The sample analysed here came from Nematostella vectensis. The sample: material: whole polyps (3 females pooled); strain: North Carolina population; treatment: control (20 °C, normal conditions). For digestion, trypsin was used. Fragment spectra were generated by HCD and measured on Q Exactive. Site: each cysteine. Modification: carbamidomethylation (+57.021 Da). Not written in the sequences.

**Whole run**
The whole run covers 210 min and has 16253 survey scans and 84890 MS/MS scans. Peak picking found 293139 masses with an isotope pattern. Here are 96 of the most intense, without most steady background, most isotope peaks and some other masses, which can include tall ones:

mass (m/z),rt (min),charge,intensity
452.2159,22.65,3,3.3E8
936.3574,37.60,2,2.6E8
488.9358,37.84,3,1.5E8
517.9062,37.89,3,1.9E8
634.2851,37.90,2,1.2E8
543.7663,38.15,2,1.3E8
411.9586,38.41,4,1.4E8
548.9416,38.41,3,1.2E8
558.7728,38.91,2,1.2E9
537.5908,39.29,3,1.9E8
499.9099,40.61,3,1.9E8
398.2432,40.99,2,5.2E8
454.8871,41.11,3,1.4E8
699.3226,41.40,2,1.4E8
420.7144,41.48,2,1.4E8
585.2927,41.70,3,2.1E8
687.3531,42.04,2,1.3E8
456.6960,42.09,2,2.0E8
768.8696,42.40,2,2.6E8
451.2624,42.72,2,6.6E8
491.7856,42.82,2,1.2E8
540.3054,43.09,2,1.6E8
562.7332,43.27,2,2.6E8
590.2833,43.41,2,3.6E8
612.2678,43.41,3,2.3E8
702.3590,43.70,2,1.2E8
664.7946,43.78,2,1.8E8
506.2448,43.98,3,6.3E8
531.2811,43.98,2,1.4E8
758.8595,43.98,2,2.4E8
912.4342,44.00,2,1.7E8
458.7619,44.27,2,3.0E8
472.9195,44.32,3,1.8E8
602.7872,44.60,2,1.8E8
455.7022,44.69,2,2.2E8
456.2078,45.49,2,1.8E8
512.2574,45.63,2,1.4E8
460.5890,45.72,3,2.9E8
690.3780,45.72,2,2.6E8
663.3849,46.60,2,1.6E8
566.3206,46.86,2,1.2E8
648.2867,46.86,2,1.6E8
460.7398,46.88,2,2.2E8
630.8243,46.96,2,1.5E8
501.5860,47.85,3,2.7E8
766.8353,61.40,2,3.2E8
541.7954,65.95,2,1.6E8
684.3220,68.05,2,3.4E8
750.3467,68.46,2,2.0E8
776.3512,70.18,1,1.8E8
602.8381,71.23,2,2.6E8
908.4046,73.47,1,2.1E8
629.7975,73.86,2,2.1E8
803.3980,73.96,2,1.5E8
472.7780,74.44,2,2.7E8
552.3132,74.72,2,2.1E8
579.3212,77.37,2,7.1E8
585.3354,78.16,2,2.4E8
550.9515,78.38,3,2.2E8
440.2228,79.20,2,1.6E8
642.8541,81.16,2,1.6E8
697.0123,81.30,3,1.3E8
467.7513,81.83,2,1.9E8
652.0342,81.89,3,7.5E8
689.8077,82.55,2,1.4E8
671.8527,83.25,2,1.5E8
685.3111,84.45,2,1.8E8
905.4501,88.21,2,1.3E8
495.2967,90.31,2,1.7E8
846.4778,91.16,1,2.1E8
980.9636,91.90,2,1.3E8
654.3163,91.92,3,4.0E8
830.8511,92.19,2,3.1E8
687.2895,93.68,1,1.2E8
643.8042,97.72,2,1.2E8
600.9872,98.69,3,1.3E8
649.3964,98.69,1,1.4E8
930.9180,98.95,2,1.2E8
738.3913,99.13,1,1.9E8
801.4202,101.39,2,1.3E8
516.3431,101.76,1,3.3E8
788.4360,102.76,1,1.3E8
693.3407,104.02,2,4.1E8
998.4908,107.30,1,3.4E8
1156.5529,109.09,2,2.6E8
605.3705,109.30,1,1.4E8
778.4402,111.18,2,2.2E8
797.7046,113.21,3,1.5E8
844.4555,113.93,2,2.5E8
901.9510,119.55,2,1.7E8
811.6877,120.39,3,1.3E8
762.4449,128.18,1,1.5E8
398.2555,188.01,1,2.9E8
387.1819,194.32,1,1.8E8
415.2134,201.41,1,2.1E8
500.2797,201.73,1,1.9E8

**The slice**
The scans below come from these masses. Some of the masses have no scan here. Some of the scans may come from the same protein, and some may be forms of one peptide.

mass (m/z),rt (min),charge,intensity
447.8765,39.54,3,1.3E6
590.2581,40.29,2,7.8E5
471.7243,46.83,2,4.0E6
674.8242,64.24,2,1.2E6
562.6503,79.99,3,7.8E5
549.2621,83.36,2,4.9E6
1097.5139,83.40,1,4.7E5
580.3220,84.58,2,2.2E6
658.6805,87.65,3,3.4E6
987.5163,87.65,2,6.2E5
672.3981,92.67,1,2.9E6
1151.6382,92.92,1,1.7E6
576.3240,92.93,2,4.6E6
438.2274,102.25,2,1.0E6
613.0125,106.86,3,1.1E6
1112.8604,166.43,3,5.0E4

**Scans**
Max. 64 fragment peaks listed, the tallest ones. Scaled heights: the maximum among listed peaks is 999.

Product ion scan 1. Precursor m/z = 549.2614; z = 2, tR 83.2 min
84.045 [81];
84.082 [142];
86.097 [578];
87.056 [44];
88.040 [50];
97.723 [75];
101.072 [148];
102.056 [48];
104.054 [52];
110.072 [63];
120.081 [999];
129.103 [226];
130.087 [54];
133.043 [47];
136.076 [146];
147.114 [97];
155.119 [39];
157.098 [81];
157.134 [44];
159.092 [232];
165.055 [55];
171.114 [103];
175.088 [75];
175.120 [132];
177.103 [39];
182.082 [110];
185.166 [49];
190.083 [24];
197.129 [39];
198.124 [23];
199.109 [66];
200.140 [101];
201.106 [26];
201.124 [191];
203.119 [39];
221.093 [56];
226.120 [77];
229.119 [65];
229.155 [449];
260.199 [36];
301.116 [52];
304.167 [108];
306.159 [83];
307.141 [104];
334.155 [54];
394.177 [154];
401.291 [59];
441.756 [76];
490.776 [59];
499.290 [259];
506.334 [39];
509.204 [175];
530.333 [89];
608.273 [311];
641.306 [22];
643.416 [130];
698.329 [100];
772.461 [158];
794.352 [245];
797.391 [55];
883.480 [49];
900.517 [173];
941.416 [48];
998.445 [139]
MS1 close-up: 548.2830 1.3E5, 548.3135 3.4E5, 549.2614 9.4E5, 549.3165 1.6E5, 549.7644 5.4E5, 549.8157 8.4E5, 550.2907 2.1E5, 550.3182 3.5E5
Peak identities: [(147.114, "y_1"), (307.141, "y_2"), (394.177, "y_3"), (509.204, "y_4"), (608.273, "y_5"), (794.352, "y_6"), (941.416, "y_7"), (998.445, "y_8"), (157.098, "b_2"), (304.167, "b_3"), (130.087, "y_1-17"), (129.103, "a_2"), (84.082, "immonium K-17"), (88.040, "immonium D"), (120.081, "immonium F"), (133.043, "immonium C(cam)"), (159.092, "immonium W")]
Call: VGFWVDSCK - 0.99
Likely co-fragmented peptide: TPQELELLR [z=2] - y_1 175.120, b_2 199.109, y_3 401.291, y_4 530.333, y_5 643.416, y_6 772.461, y_7 900.517

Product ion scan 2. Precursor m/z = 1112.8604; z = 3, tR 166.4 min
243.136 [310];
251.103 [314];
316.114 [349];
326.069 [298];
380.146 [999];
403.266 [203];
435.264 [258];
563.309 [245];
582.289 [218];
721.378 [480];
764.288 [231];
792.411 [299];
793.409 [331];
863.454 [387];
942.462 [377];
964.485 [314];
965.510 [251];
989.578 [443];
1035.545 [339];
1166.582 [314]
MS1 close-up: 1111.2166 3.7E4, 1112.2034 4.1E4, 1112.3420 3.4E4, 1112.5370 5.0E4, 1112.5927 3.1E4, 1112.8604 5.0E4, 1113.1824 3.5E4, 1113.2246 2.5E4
Peak identities: -
Call: not identified

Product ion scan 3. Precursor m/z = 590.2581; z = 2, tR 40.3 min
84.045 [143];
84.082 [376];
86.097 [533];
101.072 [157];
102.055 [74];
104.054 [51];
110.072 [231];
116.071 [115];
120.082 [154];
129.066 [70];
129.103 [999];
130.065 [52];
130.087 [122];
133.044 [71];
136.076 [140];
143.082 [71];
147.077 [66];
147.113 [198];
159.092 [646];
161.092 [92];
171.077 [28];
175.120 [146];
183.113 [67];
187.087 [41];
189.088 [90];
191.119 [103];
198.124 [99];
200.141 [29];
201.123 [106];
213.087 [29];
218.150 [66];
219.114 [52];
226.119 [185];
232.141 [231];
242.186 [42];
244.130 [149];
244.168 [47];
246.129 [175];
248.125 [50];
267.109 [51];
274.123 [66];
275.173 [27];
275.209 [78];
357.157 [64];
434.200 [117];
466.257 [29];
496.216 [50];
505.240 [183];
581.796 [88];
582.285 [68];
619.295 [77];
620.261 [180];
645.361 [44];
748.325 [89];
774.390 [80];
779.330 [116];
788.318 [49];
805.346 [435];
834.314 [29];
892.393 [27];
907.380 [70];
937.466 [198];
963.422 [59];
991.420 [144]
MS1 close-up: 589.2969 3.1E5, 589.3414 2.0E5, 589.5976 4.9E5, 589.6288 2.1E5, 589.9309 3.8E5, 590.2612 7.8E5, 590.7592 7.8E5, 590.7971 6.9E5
Peak identities: [(175.120, "y_1"), (232.141, "y_2"), (434.200, "y_4"), (505.240, "y_5"), (620.261, "y_6"), (748.325, "y_7"), (805.346, "y_8"), (991.420, "y_9"), (496.216, "y_9(2+)"), (189.088, "b_2"), (788.318, "y_8-17"), (171.077, "b_2-18"), (357.157, "b_3-18"), (161.092, "a_2"), (84.045, "immonium Q-17"), (101.072, "immonium Q"), (159.092, "immonium W")]
Call: STWGQDASDGR - 0.99

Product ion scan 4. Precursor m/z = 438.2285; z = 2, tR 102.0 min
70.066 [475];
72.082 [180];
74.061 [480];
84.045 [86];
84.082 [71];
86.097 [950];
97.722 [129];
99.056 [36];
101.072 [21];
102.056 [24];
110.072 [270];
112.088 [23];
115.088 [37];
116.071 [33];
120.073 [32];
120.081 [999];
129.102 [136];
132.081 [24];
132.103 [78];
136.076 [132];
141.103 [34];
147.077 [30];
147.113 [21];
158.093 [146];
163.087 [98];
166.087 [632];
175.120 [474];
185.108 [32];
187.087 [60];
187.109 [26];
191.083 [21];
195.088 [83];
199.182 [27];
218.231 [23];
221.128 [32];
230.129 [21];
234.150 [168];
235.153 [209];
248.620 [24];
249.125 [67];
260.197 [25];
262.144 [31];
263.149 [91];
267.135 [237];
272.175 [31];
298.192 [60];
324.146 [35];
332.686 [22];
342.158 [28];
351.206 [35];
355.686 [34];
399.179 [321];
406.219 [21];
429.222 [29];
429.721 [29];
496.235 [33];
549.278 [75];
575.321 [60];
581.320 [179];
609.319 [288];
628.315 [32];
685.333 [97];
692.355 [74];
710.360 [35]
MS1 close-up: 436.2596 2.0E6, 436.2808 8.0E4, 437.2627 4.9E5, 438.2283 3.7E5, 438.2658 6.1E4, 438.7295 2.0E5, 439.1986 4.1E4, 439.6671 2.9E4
Peak identities: [(166.087, "y_1"), (267.135, "y_2"), (195.088, "b_2"), (342.158, "b_3"), (399.179, "b_4"), (496.235, "b_5"), (248.620, "b_5(2+)"), (609.319, "b_6"), (710.360, "b_7"), (355.686, "b_7(2+)"), (249.125, "y_2-18"), (324.146, "b_3-18"), (692.355, "b_7-18"), (581.320, "a_6"), (429.222, "precursor-18(2+)"), (70.066, "immonium P"), (74.061, "immonium T"), (86.097, "immonium L/I"), (110.072, "immonium H"), (120.081, "immonium F"), (429.721, "precursor-18(2+)+i")]
Call: HGFGPLTF - 0.98

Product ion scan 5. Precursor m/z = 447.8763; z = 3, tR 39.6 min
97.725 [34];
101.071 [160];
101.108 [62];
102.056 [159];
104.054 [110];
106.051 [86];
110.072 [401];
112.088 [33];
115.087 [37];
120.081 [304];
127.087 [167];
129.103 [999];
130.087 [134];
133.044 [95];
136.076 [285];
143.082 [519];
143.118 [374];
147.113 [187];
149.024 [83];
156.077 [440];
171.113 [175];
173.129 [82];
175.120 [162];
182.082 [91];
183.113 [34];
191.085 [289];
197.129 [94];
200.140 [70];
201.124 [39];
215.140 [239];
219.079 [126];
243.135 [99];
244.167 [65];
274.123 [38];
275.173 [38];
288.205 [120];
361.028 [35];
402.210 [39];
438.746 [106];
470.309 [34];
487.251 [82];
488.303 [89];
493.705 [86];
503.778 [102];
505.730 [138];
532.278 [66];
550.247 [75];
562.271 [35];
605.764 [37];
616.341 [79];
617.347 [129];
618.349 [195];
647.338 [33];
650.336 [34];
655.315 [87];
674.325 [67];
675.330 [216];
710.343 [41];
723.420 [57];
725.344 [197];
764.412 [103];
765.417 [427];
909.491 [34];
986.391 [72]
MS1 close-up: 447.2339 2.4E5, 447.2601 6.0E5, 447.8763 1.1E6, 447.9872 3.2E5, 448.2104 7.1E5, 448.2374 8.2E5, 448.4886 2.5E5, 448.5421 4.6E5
Peak identities: [(147.113, "y_1"), (275.173, "y_3"), (487.251, "y_5"), (493.705, "y_9(2+)"), (550.247, "y_10(2+)"), (243.135, "b_2"), (129.103, "y_1-18"), (130.087, "y_1-17"), (200.140, "y_2-18"), (201.124, "y_2-17"), (605.764, "y_11-18(2+)"), (215.140, "a_2"), (101.108, "immonium K"), (102.056, "immonium E"), (110.072, "immonium H"), (133.044, "immonium C(cam)")]
Call: IELSCDHPDGAK - 0.75

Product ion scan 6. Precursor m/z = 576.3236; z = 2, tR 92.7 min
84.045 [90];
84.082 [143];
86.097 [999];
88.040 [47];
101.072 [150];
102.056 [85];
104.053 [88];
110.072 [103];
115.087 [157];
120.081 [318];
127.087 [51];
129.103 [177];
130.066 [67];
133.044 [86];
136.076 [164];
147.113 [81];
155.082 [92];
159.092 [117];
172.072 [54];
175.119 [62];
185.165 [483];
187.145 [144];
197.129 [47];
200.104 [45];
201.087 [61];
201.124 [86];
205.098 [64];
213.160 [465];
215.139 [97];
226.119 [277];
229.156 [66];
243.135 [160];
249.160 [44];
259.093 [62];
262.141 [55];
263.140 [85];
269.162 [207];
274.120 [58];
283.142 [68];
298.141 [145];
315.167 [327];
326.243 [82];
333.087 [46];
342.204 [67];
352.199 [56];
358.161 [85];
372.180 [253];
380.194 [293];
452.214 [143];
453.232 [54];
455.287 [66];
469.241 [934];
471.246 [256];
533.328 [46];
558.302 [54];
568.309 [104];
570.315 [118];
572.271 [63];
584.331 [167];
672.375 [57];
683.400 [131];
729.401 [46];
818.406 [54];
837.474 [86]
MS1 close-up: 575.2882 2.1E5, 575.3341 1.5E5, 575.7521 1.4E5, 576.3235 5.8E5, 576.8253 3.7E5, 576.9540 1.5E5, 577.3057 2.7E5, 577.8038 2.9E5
Peak identities: [(315.167, "y_3"), (469.241, "y_5"), (568.309, "y_6"), (213.160, "b_2"), (326.243, "b_3"), (455.287, "b_4"), (584.331, "b_5"), (683.400, "b_6"), (837.474, "b_8"), (200.104, "y_2-18"), (201.087, "y_2-17"), (298.141, "y_3-17"), (452.214, "y_5-17"), (185.165, "a_2"), (127.087, "PG-28 internal"), (155.082, "PG internal"), (197.129, "VP internal"), (215.139, "IE-28 internal"), (226.119, "PQ internal"), (243.135, "IE internal"), (259.093, "EE internal"), (283.142, "GPQ internal"), (342.204, "VIE internal"), (358.161, "EEV internal"), (372.180, "IEE internal"), (380.194, "PGPQ internal"), (471.246, "VIEE internal"), (84.045, "immonium E-18"), (86.097, "immonium L/I"), (101.072, "immonium Q"), (102.056, "immonium E")]
Call: IVIEEVPGPQA - 0.99

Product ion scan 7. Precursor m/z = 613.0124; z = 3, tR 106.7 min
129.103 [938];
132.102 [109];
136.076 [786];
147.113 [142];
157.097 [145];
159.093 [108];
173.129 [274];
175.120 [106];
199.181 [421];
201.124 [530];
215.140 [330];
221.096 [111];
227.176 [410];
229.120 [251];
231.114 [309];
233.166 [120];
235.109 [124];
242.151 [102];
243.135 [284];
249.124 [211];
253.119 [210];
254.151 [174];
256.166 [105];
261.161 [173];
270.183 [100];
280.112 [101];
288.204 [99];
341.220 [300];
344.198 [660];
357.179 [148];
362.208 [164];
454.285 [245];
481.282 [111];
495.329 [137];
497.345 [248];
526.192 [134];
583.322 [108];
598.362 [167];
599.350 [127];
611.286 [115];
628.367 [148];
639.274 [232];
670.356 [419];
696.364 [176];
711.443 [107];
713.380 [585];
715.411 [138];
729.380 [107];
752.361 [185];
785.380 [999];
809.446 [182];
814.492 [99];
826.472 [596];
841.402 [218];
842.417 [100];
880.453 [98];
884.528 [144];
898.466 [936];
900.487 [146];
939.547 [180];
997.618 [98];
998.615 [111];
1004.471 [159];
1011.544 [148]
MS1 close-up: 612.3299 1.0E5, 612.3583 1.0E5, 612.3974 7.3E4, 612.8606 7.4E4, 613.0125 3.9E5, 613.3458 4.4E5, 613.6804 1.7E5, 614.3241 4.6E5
Peak identities: [(147.113, "y_1"), (454.285, "y_4"), (583.322, "y_5"), (670.356, "y_6"), (785.380, "y_7"), (898.466, "y_8"), (1011.544, "y_9"), (229.120, "b_2"), (599.350, "b_5"), (713.380, "b_6"), (826.472, "b_7"), (939.547, "b_8"), (129.103, "y_1-18"), (880.453, "y_8-18"), (696.364, "b_6-17"), (809.446, "b_7-17"), (201.124, "a_2"), (341.220, "NLL internal"), (357.179, "LEN internal")]
Call: DLKLENLLLDSEGHIK - 0.99

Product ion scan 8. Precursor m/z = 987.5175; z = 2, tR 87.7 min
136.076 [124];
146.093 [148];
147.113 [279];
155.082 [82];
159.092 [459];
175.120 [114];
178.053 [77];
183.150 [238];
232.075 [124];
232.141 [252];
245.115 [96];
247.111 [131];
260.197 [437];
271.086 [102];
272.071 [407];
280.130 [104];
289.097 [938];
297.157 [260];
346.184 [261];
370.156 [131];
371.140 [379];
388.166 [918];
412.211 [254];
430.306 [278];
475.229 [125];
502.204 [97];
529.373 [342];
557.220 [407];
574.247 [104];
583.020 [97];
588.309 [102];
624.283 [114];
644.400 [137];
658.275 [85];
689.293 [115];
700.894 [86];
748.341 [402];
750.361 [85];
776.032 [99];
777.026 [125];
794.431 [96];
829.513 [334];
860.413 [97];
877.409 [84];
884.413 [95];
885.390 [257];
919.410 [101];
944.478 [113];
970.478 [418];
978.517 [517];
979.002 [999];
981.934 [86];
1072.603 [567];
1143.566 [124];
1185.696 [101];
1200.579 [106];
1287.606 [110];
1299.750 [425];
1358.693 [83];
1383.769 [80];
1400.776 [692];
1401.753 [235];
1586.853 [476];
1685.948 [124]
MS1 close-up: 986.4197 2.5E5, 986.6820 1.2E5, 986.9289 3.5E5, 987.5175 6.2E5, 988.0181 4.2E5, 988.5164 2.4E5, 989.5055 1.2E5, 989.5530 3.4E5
Peak identities: [(147.113, "y_1"), (260.197, "y_2"), (430.306, "y_4"), (529.373, "y_5"), (644.400, "y_6"), (829.513, "y_8"), (1072.603, "y_10"), (1185.696, "y_11"), (1299.750, "y_12"), (1400.776, "y_13"), (700.894, "y_13(2+)"), (1586.853, "y_14"), (1685.948, "y_15"), (289.097, "b_2"), (388.166, "b_3"), (574.247, "b_4"), (1383.769, "y_13-17"), (271.086, "b_2-18"), (272.071, "b_2-17"), (370.156, "b_3-18"), (371.140, "b_3-17"), (557.220, "b_4-17"), (658.275, "b_5-17"), (884.413, "b_7-18"), (885.390, "b_7-17"), (978.517, "precursor-18(2+)"), (979.002, "precursor-17(2+)"), (159.092, "immonium W")]
Call: QCVWTNINEGKDVGLIK - 0.99

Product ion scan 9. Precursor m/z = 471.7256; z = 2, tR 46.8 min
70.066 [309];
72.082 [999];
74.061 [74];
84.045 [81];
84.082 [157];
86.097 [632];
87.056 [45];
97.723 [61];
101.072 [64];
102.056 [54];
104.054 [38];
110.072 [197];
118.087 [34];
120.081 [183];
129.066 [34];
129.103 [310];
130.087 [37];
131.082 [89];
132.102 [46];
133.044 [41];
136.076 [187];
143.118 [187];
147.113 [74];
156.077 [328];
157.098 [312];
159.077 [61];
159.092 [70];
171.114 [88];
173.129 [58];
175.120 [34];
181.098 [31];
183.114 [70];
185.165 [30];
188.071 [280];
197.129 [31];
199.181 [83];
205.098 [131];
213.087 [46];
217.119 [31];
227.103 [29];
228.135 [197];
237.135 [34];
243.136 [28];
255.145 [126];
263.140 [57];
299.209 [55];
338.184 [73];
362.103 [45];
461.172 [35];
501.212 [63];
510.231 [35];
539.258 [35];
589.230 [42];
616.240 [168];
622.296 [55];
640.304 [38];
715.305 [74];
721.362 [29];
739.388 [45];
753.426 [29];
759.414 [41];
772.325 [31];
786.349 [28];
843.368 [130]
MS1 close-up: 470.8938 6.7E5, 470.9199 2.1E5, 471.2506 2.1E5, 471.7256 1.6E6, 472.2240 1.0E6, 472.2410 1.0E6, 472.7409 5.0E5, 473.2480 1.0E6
Peak identities: [(175.120, "y_1"), (338.184, "y_2"), (510.231, "y_4"), (772.325, "y_6"), (843.368, "y_7"), (171.114, "b_2"), (143.118, "a_2"), (72.082, "immonium V"), (120.081, "immonium F"), (136.076, "immonium Y")]
Call: VAFDGDYR - 0.90

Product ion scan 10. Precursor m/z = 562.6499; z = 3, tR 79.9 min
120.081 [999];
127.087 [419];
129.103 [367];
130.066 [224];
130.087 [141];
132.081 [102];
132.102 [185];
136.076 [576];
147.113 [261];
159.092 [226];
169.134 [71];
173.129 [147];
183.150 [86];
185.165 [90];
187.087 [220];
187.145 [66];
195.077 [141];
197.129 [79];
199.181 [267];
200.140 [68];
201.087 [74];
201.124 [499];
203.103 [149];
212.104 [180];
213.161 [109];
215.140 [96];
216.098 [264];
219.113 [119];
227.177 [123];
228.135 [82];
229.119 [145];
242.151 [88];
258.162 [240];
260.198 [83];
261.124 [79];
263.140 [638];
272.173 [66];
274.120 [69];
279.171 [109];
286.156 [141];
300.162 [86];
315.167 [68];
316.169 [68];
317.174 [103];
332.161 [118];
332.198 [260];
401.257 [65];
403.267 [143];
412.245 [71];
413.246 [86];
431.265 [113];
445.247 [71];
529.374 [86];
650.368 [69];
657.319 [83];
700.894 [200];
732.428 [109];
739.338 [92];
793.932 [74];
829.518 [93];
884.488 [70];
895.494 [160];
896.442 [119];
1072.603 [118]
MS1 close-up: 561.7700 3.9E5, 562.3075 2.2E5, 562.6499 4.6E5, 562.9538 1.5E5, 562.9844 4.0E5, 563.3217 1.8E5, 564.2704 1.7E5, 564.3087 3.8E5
Relative to scan 8, the neutral mass is about 288.09 Da lighter. Shared peaks include scan 8's y_1, y_2, y_5, y_8, y_10 and y_13(2+). Shifted by that mass: scan 8's b_4 to 286.156 (b_2 here).
Peak identities: [(147.113, "y_1"), (260.198, "y_2"), (187.145, "y_3(2+)"), (529.374, "y_5"), (829.518, "y_8"), (1072.603, "y_10"), (650.368, "y_12(2+)"), (700.894, "y_13(2+)"), (793.932, "y_14(2+)"), (286.156, "b_2"), (129.103, "y_1-18"), (130.087, "y_1-17"), (258.162, "a_2"), (159.092, "immonium W")]
Call: VWTNINEGKDVGLIK - 0.99

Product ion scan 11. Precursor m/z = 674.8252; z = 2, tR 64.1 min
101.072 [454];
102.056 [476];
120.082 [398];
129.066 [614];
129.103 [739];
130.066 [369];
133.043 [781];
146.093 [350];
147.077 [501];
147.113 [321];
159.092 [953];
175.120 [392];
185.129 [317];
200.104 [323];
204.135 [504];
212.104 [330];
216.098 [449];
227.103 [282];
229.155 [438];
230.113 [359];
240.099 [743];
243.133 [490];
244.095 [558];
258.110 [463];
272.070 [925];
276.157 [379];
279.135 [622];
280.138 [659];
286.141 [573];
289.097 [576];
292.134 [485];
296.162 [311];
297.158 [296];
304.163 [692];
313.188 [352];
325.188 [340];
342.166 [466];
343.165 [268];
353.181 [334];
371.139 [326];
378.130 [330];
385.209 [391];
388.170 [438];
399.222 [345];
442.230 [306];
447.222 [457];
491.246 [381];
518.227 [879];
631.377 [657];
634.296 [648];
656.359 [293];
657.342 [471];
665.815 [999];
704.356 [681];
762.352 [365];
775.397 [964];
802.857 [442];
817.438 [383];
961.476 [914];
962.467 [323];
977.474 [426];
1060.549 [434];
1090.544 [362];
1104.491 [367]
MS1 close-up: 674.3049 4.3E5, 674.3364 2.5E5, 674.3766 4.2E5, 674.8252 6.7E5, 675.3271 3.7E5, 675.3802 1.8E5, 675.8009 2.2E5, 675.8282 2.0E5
Against scan 8, this peptide measures about 625.38 Da lighter. Recurring here: that scan's b_2, b_3 and y_1. Moved by the same mass: scan 8's y_8 to 204.135 (y_2 here), y_10 to 447.222 (y_4 here), y_13 to 775.397 (y_7 here), y_14 to 961.476 (y_8 here), y_15 to 1060.549 (y_9 here).
Peak identities: [(147.113, "y_1"), (204.135, "y_2"), (447.222, "y_4"), (775.397, "y_7"), (961.476, "y_8"), (1060.549, "y_9"), (289.097, "b_2"), (388.170, "b_3"), (129.103, "y_1-18"), (272.070, "b_2-17"), (371.139, "b_3-17"), (101.072, "a_1"), (665.815, "precursor-18(2+)"), (102.056, "immonium E"), (133.043, "immonium C(cam)"), (159.092, "immonium W")]
Call: QCVWTNINEGK - 0.99

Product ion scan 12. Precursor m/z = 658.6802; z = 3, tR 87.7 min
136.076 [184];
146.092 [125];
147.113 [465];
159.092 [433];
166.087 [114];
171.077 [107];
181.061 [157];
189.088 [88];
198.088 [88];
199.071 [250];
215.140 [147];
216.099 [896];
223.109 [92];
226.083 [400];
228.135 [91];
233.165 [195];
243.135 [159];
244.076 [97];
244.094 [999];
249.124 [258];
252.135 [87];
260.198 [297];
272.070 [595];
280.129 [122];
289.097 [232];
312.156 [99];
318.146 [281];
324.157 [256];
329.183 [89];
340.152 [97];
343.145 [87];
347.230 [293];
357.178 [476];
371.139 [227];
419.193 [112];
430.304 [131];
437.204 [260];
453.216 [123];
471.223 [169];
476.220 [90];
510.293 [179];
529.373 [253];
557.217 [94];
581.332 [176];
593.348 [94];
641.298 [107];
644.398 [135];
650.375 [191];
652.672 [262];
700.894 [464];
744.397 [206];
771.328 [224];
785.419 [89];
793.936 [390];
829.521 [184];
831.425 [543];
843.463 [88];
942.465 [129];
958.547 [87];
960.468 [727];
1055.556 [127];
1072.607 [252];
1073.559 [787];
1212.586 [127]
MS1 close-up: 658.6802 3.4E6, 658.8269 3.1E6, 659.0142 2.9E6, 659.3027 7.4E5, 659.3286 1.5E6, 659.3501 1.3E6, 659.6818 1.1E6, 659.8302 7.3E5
The same neutral mass as scan 8, in a different charge state and at about the same time. Shared peaks include that scan's y_1, y_2, y_4, y_5, y_6, y_8, y_10 and y_13(2+).
Peak identities: [(147.113, "y_1"), (260.198, "y_2"), (430.304, "y_4"), (529.373, "y_5"), (644.398, "y_6"), (829.521, "y_8"), (958.547, "y_9"), (1072.607, "y_10"), (593.348, "y_11(2+)"), (650.375, "y_12(2+)"), (700.894, "y_13(2+)"), (793.936, "y_14(2+)"), (843.463, "y_15(2+)"), (289.097, "b_2"), (785.419, "y_14-17(2+)"), (272.070, "b_2-17"), (371.139, "b_3-17"), (557.217, "b_4-17"), (771.328, "b_6-18"), (652.672, "precursor-18(3+)"), (329.183, "TNI internal"), (357.178, "INE internal"), (471.223, "NINE internal"), (159.092, "immonium W")]
Call: QCVWTNINEGKDVGLIK - 0.99

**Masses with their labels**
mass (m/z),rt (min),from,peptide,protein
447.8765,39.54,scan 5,IELSCDHPDGAK (uncertain),"FAM124 domain-containing protein (A7SDN5), if the peptide is right"
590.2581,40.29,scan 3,STWGQDASDGR,FAM124 domain-containing protein (A7SDN5)
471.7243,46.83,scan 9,VAFDGDYR,CTHRC1 C-terminal domain-containing protein (A7RJB4)
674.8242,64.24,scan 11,QCVWTNINEGK,CTHRC1 C-terminal domain-containing protein (A7RJB4)
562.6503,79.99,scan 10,VWTNINEGKDVGLIK,CTHRC1 C-terminal domain-containing protein (A7RJB4)
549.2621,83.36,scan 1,VGFWVDSCK,CTHRC1 C-terminal domain-containing protein (A7RJB4)
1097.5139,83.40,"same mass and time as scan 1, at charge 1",VGFWVDSCK,CTHRC1 C-terminal domain-containing protein (A7RJB4)
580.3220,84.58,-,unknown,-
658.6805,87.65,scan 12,QCVWTNINEGKDVGLIK,CTHRC1 C-terminal domain-containing protein (A7RJB4)
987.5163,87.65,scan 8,QCVWTNINEGKDVGLIK,CTHRC1 C-terminal domain-containing protein (A7RJB4)
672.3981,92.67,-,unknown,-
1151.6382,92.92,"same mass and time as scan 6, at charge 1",IVIEEVPGPQA,CTHRC1 C-terminal domain-containing protein (A7RJB4)
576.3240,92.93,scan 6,IVIEEVPGPQA,CTHRC1 C-terminal domain-containing protein (A7RJB4)
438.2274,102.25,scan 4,HGFGPLTF,CTHRC1 C-terminal domain-containing protein (A7RJB4)
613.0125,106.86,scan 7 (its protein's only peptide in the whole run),DLKLENLLLDSEGHIK,Protein kinase domain-containing protein (A8DVA9) (rests on one peptide)
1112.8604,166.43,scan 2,unknown,-

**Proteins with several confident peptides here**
- Scans 1, 4, 6, 8, 9, 10, 11 and 12: 7 peptides of CTHRC1 C-terminal domain-containing protein (NEMVEDRAFT_v1g197953, A7RJB4). These scans cover residues 45-52, 76-92, 107-114, 177-185 and 206-216 of its 216 residues.